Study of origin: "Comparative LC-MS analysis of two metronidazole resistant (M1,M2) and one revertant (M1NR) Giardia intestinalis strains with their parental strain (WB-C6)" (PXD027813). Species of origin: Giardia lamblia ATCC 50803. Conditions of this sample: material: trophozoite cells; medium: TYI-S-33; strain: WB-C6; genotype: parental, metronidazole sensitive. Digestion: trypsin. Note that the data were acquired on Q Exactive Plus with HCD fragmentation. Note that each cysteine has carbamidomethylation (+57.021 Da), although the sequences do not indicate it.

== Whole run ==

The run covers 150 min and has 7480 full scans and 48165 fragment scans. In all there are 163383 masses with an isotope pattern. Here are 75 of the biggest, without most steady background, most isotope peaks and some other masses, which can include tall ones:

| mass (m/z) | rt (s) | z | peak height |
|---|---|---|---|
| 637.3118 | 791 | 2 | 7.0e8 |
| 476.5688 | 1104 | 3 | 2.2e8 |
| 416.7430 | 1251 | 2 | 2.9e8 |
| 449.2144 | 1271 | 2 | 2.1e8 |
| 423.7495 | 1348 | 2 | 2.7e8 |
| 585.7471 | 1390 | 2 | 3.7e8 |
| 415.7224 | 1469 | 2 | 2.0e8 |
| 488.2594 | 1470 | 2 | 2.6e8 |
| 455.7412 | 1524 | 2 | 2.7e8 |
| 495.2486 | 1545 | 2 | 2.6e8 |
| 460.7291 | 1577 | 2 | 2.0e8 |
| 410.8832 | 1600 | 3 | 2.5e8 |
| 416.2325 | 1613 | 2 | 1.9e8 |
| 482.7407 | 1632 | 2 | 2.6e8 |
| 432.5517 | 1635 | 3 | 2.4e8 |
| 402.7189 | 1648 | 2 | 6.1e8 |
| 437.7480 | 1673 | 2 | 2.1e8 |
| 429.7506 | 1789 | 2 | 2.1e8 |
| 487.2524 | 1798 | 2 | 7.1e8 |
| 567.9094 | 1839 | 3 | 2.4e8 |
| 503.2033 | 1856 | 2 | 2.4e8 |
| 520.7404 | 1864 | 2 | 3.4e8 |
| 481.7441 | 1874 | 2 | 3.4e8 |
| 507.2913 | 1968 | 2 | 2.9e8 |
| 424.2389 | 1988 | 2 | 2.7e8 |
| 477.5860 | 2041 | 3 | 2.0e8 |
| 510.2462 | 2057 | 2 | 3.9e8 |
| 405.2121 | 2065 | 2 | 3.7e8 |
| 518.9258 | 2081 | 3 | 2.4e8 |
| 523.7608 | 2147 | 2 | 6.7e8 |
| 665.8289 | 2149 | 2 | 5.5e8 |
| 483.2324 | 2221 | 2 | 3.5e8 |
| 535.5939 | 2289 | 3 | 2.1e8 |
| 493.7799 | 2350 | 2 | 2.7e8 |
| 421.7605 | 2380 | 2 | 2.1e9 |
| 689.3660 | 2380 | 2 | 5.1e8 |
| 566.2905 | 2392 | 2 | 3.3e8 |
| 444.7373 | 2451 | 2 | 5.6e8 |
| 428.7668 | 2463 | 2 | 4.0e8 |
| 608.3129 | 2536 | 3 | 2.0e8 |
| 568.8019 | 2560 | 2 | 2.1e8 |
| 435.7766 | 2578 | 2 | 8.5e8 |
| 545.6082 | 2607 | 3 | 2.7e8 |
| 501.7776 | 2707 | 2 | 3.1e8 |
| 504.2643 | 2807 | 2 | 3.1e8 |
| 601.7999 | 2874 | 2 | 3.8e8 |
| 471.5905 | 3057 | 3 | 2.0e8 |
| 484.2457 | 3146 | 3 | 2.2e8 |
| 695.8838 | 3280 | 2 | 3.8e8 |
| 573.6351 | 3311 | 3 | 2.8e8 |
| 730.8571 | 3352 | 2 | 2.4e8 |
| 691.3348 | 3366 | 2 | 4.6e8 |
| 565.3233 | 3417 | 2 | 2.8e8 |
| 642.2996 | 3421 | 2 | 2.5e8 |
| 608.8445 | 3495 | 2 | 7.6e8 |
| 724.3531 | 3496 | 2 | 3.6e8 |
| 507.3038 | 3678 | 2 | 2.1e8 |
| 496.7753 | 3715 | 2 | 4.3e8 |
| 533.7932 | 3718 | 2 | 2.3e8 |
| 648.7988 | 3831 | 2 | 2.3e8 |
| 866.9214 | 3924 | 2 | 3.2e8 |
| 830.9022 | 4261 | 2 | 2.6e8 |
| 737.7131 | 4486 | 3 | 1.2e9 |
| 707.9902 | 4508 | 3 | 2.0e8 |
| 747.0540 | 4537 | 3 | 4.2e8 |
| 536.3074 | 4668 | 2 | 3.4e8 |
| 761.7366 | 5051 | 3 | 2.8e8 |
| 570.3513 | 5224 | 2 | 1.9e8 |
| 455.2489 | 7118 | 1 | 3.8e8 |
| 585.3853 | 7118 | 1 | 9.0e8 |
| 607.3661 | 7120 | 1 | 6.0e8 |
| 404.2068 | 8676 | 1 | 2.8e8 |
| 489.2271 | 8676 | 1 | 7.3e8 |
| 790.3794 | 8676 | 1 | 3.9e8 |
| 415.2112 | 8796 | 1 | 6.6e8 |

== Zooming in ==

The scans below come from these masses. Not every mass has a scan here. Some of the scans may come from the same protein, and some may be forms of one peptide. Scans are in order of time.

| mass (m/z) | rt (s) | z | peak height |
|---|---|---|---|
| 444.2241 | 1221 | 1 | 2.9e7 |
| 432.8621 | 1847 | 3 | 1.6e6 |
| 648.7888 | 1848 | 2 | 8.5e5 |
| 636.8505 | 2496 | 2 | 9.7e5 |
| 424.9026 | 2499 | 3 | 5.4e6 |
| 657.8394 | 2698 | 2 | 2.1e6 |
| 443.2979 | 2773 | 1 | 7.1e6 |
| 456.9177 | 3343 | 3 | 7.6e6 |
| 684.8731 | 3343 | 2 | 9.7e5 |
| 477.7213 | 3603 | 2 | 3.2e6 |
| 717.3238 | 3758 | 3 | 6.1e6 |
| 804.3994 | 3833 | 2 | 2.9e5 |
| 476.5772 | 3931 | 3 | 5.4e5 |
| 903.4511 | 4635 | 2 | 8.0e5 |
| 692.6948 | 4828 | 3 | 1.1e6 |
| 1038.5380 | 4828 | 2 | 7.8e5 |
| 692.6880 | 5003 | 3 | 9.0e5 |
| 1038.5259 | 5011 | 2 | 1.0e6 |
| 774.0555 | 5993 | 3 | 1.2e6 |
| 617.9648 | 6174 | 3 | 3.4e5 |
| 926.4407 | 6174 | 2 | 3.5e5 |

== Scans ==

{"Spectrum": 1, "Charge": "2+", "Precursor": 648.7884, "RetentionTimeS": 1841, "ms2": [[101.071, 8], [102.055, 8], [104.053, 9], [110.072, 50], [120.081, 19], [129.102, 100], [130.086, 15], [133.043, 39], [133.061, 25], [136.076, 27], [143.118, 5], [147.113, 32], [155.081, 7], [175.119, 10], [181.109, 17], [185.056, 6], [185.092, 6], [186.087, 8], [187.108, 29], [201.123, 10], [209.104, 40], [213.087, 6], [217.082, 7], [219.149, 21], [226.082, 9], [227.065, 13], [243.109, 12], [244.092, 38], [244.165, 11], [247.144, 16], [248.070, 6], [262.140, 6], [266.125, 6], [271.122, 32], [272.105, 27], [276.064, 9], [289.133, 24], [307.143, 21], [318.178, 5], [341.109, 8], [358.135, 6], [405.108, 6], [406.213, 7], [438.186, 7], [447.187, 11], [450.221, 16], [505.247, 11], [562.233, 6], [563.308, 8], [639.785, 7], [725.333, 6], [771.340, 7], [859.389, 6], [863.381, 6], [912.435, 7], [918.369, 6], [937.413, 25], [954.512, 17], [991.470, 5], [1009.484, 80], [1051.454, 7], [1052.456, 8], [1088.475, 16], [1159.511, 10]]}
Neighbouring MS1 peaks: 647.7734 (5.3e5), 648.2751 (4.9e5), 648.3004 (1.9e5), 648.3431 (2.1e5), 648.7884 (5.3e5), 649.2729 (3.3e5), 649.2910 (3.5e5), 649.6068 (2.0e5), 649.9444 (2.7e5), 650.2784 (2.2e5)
Assigned peaks: imm. E at 102.06; imm. M at 104.05; imm. H at 110.07; y1-H2O at 129.10; y1-NH3 at 130.09; imm. C(cam) at 133.04; imm. Y at 136.08; y1 at 147.11; a2 at 181.11; b2 at 209.10; b3 at 266.13; y2-H2O at 289.13; y2 at 307.14; y3 at 438.19; parent-H2O^2 at 639.79; b8 at 859.39; y7 at 918.37; y9 at 1088.48; y10 at 1159.51
Candidate peptides:
#1 HAGITESYMCK 0.99

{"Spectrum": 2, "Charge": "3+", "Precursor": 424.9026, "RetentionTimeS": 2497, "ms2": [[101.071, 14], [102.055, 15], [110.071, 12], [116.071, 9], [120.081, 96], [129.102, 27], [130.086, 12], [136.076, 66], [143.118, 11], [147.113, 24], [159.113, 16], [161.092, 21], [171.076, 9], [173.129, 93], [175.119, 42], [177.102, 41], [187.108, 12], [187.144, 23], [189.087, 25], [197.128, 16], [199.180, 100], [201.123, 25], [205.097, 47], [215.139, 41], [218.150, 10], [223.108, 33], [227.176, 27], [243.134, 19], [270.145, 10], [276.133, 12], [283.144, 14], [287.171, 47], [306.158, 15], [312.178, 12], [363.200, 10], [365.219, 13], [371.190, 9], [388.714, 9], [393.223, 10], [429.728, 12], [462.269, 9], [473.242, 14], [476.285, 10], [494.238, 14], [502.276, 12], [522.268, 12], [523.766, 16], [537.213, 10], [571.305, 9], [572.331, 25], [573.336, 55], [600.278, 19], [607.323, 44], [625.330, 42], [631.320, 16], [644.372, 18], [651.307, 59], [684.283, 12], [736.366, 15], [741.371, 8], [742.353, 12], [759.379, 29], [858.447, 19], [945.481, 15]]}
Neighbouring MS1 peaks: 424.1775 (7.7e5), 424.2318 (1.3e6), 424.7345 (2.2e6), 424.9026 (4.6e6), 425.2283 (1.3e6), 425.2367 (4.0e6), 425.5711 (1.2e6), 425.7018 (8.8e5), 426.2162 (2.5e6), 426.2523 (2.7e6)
Assigned peaks: imm. Q at 101.07; imm. E at 102.06; imm. H at 110.07; imm. F at 120.08; y1-H2O at 129.10; y1-NH3 at 130.09; y1 at 147.11; a2 at 199.18; y2-NH3 at 201.12; y2 at 218.15; b2 at 227.18; y3 at 365.22; y6-H2O^2 at 371.19; y7^2 at 429.73; y8^2 at 473.24; int(VQEH) at 494.24; y4 at 502.28; y9^2 at 523.77; y10-H2O^2 at 571.31; y5 at 631.32; y6-H2O at 741.37; y6-NH3 at 742.35; y6 at 759.38; y7 at 858.45; y8 at 945.48
Candidate peptides:
#1 ILTSVQEHFAK 0.99

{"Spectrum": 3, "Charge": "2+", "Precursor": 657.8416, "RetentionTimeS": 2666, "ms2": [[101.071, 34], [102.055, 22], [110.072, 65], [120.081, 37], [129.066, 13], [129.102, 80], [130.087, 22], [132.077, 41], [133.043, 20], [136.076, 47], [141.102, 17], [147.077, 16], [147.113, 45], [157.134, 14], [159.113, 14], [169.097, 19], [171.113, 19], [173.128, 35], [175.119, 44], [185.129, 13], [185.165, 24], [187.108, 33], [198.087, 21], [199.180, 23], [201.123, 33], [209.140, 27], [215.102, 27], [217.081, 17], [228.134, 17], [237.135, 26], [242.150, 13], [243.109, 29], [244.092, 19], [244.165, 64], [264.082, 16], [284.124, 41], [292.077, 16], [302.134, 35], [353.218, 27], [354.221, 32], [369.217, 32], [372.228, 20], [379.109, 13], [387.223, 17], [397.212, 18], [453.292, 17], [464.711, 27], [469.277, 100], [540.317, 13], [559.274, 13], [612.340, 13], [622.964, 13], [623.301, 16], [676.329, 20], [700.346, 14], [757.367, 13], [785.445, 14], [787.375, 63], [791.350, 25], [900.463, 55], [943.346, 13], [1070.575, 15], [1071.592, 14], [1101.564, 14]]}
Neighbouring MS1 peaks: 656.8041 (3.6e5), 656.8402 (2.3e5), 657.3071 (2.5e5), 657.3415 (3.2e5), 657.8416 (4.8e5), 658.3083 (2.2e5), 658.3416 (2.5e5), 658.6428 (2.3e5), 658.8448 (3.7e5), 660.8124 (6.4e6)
Assigned peaks: imm. Q at 101.07; y1-H2O at 129.10; y1-NH3 at 130.09; imm. C(cam) at 133.04; y1 at 147.11; a2 at 187.11; b2 at 215.10; b3-H2O at 284.12; b3 at 302.13; y3 at 372.23; b4-H2O at 397.21; y4 at 469.28; y5 at 540.32; y6 at 700.35; b7-H2O at 757.37; y7 at 787.38; y8 at 900.46
Candidate peptides:
#1 VDSIISCAPPQK 0.99

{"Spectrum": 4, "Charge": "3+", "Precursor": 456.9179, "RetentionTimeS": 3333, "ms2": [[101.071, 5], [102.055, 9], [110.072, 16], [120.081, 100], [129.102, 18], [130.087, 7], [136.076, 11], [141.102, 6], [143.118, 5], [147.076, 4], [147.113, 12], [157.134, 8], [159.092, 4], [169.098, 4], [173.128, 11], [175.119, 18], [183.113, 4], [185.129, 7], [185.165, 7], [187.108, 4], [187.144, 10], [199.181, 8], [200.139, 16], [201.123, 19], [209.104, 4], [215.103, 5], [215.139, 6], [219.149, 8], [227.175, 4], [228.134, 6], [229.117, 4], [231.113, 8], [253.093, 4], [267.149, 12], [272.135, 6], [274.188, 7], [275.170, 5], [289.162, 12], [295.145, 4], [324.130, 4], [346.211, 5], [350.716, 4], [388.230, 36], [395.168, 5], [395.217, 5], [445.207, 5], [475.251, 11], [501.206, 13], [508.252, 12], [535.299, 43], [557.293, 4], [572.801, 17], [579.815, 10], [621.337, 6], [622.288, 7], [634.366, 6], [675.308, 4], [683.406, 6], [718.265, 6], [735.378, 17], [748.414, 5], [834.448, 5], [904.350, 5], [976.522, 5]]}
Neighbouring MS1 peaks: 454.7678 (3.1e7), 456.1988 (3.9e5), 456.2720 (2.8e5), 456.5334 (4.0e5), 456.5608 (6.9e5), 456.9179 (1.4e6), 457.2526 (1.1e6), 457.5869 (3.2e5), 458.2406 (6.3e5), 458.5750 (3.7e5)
Assigned peaks: imm. H at 110.07; imm. F at 120.08; a2 at 157.13; y1 at 175.12; b2 at 185.13; int(IN-CO) at 200.14; int(DI-CO) at 201.12; int(AH) at 209.10; int(IN) at 228.13; int(DI) at 229.12; int(HD) at 253.09; y2-NH3 at 272.14; y2 at 289.16; int(AHD) at 324.13; int(VFV) at 346.21; y3 at 388.23; int(AAHD) at 395.17; b5 at 508.25; y4 at 535.30; y9^2 at 557.29; b6 at 621.34; y5 at 634.37; b7 at 735.38; y6 at 748.41; b8 at 834.45; y8 at 976.52
Candidate peptides:
#1 IAAHDINVFVNR 0.99

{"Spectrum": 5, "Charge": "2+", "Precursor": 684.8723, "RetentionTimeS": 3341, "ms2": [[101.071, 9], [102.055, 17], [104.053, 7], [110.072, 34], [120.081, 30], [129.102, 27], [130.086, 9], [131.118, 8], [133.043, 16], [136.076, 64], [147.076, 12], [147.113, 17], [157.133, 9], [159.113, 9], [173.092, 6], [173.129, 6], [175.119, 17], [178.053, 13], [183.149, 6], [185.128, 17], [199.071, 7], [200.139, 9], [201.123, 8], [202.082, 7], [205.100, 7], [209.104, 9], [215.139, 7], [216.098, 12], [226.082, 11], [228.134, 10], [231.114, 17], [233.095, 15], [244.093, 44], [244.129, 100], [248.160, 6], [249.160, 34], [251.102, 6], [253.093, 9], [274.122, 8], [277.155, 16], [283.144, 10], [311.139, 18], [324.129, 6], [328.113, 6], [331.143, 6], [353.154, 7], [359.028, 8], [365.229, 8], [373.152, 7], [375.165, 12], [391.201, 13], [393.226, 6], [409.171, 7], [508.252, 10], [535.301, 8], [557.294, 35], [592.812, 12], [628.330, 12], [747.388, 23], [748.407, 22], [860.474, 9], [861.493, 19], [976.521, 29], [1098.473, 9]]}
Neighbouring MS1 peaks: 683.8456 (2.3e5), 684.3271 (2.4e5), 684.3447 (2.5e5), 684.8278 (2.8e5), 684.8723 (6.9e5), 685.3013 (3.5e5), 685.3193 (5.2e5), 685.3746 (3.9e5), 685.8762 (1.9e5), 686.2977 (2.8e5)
Same neutral mass as scan 4, at another charge and at about the same time. Shared peaks include scan 4's b2, b5, y1, y4, y6, y8 and y9^2.
Assigned peaks: imm. H at 110.07; imm. F at 120.08; a2 at 157.13; y1 at 175.12; b2 at 185.13; int(AHD) at 324.13; a4 at 365.23; b4 at 393.23; b5 at 508.25; y4 at 535.30; y9^2 at 557.29; y10^2 at 592.81; y11^2 at 628.33; y6 at 748.41; y7 at 861.49; y8 at 976.52
Candidate peptides:
#1 IAAHDINVFVNR 0.99

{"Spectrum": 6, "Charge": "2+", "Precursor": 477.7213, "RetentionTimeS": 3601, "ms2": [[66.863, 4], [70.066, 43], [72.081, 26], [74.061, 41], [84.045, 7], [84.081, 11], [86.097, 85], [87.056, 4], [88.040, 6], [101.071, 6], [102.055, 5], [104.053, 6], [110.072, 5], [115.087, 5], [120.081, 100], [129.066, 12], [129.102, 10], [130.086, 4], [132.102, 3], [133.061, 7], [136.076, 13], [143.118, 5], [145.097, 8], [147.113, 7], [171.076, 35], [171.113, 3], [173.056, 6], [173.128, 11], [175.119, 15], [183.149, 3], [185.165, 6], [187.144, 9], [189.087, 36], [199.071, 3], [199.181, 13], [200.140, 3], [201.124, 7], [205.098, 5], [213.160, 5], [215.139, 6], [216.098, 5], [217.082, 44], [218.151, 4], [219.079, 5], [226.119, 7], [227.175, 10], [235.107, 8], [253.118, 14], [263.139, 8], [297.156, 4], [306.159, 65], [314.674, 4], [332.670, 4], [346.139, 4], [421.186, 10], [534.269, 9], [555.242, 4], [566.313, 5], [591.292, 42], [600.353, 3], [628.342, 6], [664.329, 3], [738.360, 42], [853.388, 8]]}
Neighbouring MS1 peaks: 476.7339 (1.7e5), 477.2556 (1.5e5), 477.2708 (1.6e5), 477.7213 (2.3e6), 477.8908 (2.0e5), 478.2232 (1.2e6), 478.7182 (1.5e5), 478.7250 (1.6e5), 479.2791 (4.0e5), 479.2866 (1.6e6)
Assigned peaks: a1 at 74.06; imm. L/I at 86.10; imm. D at 88.04; imm. M at 104.05; imm. F at 120.08; int(GL-CO) at 143.12; int(GL) at 171.11; y1 at 175.12; a2 at 189.09; b2-H2O at 199.07; int(FG) at 205.10; b2 at 217.08; y2 at 306.16; b3-H2O at 346.14; y3 at 421.19; y4 at 534.27; y5 at 591.29; y6 at 738.36; y7 at 853.39
Candidate peptides:
#1 TDFGLDMR 0.99

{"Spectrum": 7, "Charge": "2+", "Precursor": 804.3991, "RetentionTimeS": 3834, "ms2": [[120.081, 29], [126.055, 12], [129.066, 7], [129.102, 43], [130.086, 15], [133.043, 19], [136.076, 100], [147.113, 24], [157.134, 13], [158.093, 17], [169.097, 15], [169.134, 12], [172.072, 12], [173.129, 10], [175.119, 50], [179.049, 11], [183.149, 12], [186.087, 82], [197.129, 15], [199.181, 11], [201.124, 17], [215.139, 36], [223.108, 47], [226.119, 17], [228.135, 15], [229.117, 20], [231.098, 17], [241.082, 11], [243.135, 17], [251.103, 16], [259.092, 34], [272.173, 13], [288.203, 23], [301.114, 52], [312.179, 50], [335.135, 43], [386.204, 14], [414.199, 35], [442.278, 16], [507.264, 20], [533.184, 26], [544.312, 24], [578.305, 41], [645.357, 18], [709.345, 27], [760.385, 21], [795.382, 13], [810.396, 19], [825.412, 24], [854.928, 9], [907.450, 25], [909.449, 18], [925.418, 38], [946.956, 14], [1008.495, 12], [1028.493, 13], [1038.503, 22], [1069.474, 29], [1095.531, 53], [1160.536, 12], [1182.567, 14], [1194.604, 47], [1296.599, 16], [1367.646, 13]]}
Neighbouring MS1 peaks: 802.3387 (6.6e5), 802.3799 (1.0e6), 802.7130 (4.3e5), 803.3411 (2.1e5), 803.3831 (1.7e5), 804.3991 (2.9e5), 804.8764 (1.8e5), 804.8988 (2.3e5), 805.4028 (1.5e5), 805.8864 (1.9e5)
Assigned peaks: imm. F at 120.08; y1-H2O at 129.10; y1-NH3 at 130.09; y1 at 147.11; a2 at 158.09; b2 at 186.09; b3 at 301.11; a4 at 386.20; b4 at 414.20; y5 at 544.31; y6 at 645.36; y7 at 760.39; y8 at 907.45; y9 at 1008.50; y10 at 1095.53; y11 at 1194.60
Candidate peptides:
#1 NADIVSTFDTPNSVK 0.99

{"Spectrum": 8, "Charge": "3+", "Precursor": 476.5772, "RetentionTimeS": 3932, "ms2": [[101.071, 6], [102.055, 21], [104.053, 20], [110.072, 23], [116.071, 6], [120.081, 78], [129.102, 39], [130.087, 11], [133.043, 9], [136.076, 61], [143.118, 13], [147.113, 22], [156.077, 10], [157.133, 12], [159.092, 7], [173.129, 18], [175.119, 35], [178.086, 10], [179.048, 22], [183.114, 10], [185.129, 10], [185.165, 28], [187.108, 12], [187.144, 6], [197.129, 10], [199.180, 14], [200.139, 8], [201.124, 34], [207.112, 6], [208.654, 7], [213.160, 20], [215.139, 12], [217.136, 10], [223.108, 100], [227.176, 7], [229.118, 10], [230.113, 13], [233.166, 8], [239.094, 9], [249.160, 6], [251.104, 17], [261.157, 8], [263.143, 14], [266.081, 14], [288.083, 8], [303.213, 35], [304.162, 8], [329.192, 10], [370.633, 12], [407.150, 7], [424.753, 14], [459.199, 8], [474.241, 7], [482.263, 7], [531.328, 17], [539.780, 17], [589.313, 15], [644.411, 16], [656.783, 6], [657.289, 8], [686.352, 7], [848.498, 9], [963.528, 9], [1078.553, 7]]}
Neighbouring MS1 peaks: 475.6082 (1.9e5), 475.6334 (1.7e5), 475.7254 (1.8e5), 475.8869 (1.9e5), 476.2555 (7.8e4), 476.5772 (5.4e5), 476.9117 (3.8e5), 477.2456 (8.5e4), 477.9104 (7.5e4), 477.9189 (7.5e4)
Assigned peaks: imm. F at 120.08; imm. Y at 136.08; y1 at 175.12; int(LL-CO) at 199.18; int(LD-CO) at 201.12; a2 at 223.11; int(LL) at 227.18; int(LD) at 229.12; b2 at 251.10; int(DDG) at 288.08; y2 at 303.21; y7^2 at 424.75; y8^2 at 482.26; y4 at 531.33; y9^2 at 539.78; y10^2 at 589.31; y5 at 644.41; y7 at 848.50; y8 at 963.53; y9 at 1078.55
Candidate peptides:
#1 SYVDDGFLLDKR 0.99

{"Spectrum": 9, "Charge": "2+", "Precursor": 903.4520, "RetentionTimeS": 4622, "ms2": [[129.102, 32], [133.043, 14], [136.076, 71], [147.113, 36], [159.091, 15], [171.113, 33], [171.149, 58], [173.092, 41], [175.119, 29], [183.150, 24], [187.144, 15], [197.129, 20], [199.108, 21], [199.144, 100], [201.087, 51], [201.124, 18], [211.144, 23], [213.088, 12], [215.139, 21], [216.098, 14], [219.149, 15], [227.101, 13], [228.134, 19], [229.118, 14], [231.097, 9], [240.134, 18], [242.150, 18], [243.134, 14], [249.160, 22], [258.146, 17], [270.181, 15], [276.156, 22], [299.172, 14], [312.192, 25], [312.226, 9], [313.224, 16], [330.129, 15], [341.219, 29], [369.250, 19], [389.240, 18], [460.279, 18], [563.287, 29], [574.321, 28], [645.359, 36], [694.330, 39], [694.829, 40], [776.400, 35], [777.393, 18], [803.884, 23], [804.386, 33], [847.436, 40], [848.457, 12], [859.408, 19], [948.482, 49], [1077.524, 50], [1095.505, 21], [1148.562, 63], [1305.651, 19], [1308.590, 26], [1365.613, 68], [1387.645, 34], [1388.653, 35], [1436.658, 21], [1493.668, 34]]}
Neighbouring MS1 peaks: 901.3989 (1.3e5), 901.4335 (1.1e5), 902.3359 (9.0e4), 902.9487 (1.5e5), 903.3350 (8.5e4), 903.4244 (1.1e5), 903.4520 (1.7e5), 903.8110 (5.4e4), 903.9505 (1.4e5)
Assigned peaks: y1-H2O at 129.10; imm. C(cam) at 133.04; y1 at 147.11; int(LG) at 171.11; a2 at 171.15; int(TA) at 173.09; b2 at 199.14; int(AE) at 201.09; int(ET-H2O) at 213.09; int(IE-CO) at 215.14; int(ET) at 231.10; int(LGA) at 242.15; int(IE) at 243.13; y2-H2O at 258.15; int(VLG) at 270.18; y2 at 276.16; int(NAI) at 299.17; b3 at 312.23; int(VLGA) at 341.22; b4 at 369.25; y3 at 389.24; y4 at 460.28; y5 at 574.32; y6 at 645.36; y7 at 776.40; y16^2 at 803.88; y16^2 13C at 804.39; y8 at 847.44; y9 at 948.48; y10 at 1077.52; y11 at 1148.56; y12 at 1308.59; y13 at 1365.61; y14 at 1436.66; y15 at 1493.67
Candidate peptides:
#1 VVLGAGCAETAMANAIEK at M+1 0.99

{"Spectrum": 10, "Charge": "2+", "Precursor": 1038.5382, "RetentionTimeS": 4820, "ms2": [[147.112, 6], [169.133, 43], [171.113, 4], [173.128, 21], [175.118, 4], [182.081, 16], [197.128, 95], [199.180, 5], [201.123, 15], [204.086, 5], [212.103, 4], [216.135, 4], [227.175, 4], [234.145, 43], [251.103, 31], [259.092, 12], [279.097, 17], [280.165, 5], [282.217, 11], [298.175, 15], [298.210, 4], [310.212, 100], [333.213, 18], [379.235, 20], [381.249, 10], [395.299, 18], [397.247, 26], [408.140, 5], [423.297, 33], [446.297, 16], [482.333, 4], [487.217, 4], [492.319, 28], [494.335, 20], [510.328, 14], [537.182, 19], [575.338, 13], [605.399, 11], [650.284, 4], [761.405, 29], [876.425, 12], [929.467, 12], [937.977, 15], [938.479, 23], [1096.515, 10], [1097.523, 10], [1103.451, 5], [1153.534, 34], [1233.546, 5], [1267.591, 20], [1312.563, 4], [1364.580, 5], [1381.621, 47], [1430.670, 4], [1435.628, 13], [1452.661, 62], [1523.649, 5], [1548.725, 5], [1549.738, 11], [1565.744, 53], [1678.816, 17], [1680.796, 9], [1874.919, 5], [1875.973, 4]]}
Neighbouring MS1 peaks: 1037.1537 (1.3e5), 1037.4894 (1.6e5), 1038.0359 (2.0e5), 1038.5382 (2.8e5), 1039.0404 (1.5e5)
Assigned peaks: y1 at 147.11; int(PV-CO) at 169.13; a2 at 173.13; int(PV) at 197.13; int(II-CO) at 199.18; b2 at 201.12; y2-H2O at 216.14; int(II) at 227.18; y2 at 234.15; int(YD-CO) at 251.10; int(EE) at 259.09; int(YD) at 279.10; b3-H2O at 280.17; b3 at 298.18; int(IIA) at 298.21; int(IPV) at 310.21; y3 at 333.21; b4-H2O at 379.24; b4 at 397.25; int(IPVI) at 423.30; y4 at 446.30; a5 at 482.33; b5-H2O at 492.32; int(PVIIA) at 494.34; b5 at 510.33; y5 at 575.34; b6-H2O at 605.40; y7 at 761.41; y8 at 876.43; y18-NH3^2 at 929.47; y18^2 at 937.98; y18^2 13C at 938.48; y10 at 1096.52; y10 13C at 1097.52; y11 at 1153.53; y12 at 1267.59; y13 at 1381.62; y14-NH3 at 1435.63; y14 at 1452.66; y15-NH3 at 1548.73; y15-NH3 13C at 1549.74; y15 at 1565.74; y16 at 1678.82
Candidate peptides:
#1 SIPVIIANNGGYDGEELVSK at M+1 0.99

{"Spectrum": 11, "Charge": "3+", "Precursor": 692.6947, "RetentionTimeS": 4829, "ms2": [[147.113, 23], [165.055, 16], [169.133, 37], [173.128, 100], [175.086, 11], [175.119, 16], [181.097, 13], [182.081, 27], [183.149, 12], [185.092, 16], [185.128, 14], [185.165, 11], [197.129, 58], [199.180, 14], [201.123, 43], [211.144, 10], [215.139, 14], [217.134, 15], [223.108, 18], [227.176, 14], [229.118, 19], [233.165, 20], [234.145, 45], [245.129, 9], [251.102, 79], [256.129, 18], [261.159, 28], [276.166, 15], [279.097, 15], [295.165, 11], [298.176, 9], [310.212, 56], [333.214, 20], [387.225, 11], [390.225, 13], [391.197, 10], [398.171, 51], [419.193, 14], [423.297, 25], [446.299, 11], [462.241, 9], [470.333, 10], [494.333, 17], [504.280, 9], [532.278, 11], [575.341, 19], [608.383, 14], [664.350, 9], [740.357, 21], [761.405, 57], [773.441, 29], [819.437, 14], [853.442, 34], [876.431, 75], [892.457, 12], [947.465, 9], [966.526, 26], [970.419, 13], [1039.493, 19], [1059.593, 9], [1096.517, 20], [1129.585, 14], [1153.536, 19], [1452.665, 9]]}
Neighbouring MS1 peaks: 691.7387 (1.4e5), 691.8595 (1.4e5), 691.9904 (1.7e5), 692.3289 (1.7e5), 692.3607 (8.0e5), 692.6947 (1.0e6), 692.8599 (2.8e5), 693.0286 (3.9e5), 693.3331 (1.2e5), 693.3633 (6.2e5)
Assigned peaks: y1 at 147.11; a2 at 173.13; b2 at 201.12; y4-NH3^2 at 215.14; y2 at 234.15; b3 at 298.18; int(IPV) at 310.21; y3 at 333.21; int(IPVI) at 423.30; y4 at 446.30; int(PVIIA) at 494.33; y5 at 575.34; y7 at 761.41; y8 at 876.43; y9 at 1039.49; y10 at 1096.52; y11 at 1153.54; y14 at 1452.67
Candidate peptides:
#1 SIPVIIANNGGYDGEELVSK at M+1 0.99

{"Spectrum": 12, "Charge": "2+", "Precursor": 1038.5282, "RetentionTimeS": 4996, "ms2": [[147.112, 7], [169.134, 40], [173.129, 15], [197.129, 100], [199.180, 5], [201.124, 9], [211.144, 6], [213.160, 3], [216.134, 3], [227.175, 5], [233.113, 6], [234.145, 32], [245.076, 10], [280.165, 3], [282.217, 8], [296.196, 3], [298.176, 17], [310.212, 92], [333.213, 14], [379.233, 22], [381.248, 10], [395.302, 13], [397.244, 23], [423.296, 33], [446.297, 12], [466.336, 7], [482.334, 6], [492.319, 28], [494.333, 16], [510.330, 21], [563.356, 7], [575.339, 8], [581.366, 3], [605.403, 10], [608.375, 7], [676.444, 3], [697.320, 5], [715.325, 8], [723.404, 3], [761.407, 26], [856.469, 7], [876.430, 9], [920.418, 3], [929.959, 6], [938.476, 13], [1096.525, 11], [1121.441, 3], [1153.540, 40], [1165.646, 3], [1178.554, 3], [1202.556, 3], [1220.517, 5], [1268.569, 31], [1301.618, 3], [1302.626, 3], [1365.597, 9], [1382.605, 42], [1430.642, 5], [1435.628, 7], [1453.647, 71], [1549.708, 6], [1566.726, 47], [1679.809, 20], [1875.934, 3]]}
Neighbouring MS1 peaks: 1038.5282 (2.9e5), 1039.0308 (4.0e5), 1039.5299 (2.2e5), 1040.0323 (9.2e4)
Assigned peaks: y1 at 147.11; int(PV-CO) at 169.13; a2 at 173.13; int(PV) at 197.13; int(II-CO) at 199.18; b2 at 201.12; int(IP) at 211.14; int(VI) at 213.16; y2-H2O at 216.13; int(II) at 227.18; y2 at 234.15; b3-H2O at 280.17; b3 at 298.18; int(IPV) at 310.21; y3 at 333.21; b4-H2O at 379.23; b4 at 397.24; int(IPVI) at 423.30; y4 at 446.30; a5 at 482.33; b5-H2O at 492.32; int(PVIIA) at 494.33; b5 at 510.33; y5 at 575.34; b6-H2O at 605.40; int(PVIIAN) at 608.38; b7-H2O at 676.44; y7 at 761.41; y8 at 876.43; y18-NH3^2 at 929.96; y18^2 at 938.48; y10 at 1096.53; y11 at 1153.54; y12 at 1268.57; y13 at 1382.61; y14-H2O at 1435.63; y14 at 1453.65; y15-NH3 at 1549.71; y15 at 1566.73; y16 at 1679.81; y18 at 1875.93
Candidate peptides:
#1 SIPVIIANN[+0.9840]GGYDGEELVSK 0.99

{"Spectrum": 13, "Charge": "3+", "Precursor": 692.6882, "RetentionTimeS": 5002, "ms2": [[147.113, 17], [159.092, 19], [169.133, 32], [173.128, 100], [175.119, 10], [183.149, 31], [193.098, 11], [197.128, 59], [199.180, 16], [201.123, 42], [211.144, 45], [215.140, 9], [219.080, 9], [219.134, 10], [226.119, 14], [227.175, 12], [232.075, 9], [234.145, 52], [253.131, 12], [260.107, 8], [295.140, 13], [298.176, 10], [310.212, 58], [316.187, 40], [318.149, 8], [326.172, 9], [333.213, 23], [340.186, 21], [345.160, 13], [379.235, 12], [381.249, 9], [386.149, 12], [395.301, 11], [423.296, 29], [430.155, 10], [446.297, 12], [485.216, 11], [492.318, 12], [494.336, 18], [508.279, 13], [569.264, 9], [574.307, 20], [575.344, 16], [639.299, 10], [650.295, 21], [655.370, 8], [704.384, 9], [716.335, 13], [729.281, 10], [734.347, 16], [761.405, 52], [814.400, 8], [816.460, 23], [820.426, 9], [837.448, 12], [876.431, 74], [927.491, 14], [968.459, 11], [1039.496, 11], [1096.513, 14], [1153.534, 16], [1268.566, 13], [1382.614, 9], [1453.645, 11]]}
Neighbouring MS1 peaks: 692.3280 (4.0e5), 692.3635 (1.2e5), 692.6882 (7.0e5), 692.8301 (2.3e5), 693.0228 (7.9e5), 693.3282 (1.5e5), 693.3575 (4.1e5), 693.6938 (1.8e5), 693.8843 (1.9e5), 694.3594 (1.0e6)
The same neutral mass as scan 12, at another charge and at about the same time. Shared peaks include scan 12's y5, y7, y8, y10, y11, y12, y13 and y14.
Assigned peaks: y1 at 147.11; int(PV-CO) at 169.13; a2 at 173.13; int(IP-CO) at 183.15; int(PV) at 197.13; int(II-CO) at 199.18; b2 at 201.12; int(IP) at 211.14; y4-NH3^2 at 215.14; int(II) at 227.18; y2 at 234.15; b3 at 298.18; int(IPV) at 310.21; y3-NH3 at 316.19; y3 at 333.21; b4-H2O at 379.24; int(IPVI) at 423.30; y4 at 446.30; b5-H2O at 492.32; int(PVIIA) at 494.34; y5 at 575.34; y6 at 704.38; y7 at 761.41; y8 at 876.43; y9 at 1039.50; y10 at 1096.51; y11 at 1153.53; y12 at 1268.57; y13 at 1382.61; y14 at 1453.65
Candidate peptides:
#1 SIPVIIANN[+0.9840]GGYDGEELVSK 0.95

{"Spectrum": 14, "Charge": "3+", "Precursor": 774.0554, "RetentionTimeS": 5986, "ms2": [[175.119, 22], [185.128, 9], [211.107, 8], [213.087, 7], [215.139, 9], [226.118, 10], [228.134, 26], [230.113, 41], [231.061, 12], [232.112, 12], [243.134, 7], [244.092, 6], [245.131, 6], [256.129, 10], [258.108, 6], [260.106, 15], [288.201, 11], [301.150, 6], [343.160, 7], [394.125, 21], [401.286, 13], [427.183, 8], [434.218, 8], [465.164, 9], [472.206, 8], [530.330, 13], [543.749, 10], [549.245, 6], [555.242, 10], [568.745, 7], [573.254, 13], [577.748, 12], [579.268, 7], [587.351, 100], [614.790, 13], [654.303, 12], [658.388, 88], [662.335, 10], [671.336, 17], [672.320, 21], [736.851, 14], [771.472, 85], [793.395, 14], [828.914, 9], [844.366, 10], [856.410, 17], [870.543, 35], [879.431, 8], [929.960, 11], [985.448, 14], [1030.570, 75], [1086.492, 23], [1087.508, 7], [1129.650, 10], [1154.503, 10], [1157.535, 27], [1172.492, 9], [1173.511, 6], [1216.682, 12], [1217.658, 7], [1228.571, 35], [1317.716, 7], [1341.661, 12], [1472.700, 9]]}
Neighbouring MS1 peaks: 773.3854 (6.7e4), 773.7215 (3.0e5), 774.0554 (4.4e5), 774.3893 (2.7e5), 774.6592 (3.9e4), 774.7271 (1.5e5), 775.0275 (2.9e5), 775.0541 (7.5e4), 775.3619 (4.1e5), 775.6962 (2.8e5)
Assigned peaks: y1 at 175.12; int(LA) at 185.13; b2-NH3 at 211.11; int(EI-CO) at 215.14; b2 at 228.13; int(VC-CO) at 232.11; int(EI) at 243.13; int(QD) at 244.09; int(AGE) at 258.11; int(VC) at 260.11; y2 at 288.20; b3 at 343.16; y3 at 401.29; b4 at 472.21; y4 at 530.33; b5-H2O at 555.24; b5 at 573.25; y5 at 587.35; b6-H2O at 654.30; y6 at 658.39; b6 at 672.32; y7 at 771.47; b8 at 844.37; y8 at 870.54; y9 at 1030.57; y10 at 1129.65; b12-H2O at 1172.49; y11 at 1216.68; y12 at 1317.72
Candidate peptides:
#1 VQDETVGDGTTSVCVLAGEILR at M+1 0.99

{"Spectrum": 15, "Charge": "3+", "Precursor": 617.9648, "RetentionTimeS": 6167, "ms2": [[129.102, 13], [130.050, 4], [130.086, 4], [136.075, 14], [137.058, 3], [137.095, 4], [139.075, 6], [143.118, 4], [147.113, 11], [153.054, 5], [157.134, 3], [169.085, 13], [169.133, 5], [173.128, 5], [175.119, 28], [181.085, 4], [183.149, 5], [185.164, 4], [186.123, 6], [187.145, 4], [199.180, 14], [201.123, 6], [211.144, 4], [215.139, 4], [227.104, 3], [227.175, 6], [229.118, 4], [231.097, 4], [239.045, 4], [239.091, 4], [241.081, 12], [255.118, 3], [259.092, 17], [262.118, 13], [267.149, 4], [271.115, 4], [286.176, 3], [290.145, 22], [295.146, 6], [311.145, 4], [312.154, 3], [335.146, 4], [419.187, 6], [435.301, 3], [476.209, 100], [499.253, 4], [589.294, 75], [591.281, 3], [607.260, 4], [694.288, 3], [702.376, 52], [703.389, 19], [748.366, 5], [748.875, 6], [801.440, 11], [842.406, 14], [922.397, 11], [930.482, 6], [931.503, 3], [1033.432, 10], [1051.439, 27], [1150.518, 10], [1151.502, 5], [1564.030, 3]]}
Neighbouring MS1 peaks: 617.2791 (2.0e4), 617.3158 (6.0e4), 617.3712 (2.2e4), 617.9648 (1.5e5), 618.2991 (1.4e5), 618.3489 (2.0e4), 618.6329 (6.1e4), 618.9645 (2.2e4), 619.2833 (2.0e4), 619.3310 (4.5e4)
Assigned peaks: a2 at 143.12; y1 at 175.12; int(LI-CO) at 199.18; int(VE-CO) at 201.12; int(LI) at 227.18; int(VE) at 229.12; int(EE-CO) at 231.10; int(EE-H2O) at 241.08; int(EE) at 259.09; y2 at 290.15; y5^2 at 295.15; y3 at 419.19; y4 at 476.21; y5 at 589.29; b5 at 607.26; b6 at 694.29; y6 at 702.38; y7 at 801.44; b8 at 922.40; y8 at 930.48; b9-H2O at 1033.43; b9 at 1051.44; b10 at 1150.52
Candidate peptides:
#1 IGFCESVEEVLIGEDR 0.99

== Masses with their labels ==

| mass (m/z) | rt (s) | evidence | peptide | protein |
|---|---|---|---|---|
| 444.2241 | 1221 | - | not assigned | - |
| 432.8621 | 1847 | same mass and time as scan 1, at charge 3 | HAGITESYMCK | CCT-beta (A8BH31) |
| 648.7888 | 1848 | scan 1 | HAGITESYMCK | CCT-beta (A8BH31) |
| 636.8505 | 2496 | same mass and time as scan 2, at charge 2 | ILTSVQEHFAK | CCT-beta (A8BH31) |
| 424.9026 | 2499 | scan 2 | ILTSVQEHFAK | CCT-beta (A8BH31) |
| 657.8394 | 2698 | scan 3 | VDSIISCAPPQK | CCT-beta (A8BH31) |
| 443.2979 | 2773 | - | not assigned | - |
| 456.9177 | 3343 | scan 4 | IAAHDINVFVNR | CCT-beta (A8BH31) |
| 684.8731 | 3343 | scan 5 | IAAHDINVFVNR | CCT-beta (A8BH31) |
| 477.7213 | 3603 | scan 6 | TDFGLDMR | CCT-beta (A8BH31) |
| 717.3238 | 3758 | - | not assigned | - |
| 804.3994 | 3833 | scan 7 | NADIVSTFDTPNSVK | CCT-beta (A8BH31) |
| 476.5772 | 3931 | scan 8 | SYVDDGFLLDKR | CCT-beta (A8BH31) |
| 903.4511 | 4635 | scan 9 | VVLGAGCAETAMANAIEK at M+1 | CCT-beta (A8BH31) |
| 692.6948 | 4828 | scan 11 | SIPVIIANNGGYDGEELVSK at M+1 | CCT-beta (A8BH31) |
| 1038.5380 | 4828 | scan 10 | SIPVIIANNGGYDGEELVSK at M+1 | CCT-beta (A8BH31) |
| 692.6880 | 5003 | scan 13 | SIPVIIANN[+0.9840]GGYDGEELVSK | CCT-beta (A8BH31) |
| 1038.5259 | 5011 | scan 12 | SIPVIIANN[+0.9840]GGYDGEELVSK | CCT-beta (A8BH31) |
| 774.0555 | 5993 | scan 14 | VQDETVGDGTTSVCVLAGEILR at M+1 | CCT-beta (A8BH31) |
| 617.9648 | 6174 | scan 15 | IGFCESVEEVLIGEDR | CCT-beta (A8BH31) |
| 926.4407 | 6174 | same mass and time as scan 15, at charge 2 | IGFCESVEEVLIGEDR | CCT-beta (A8BH31) |

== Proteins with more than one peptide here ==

- Scans 1, 2, 3, 4, 5, 6, 7, 8, 9, 10, 11, 12, 13, 14 and 15: 11 peptides of CCT-beta (GL50803_0011397, A8BH31). These scans cover residues 85-106, 166-176, 207-218, 277-288, 323-353, 402-419, 441-460, 470-477, 486-496 and 513-524 of its 525 residues.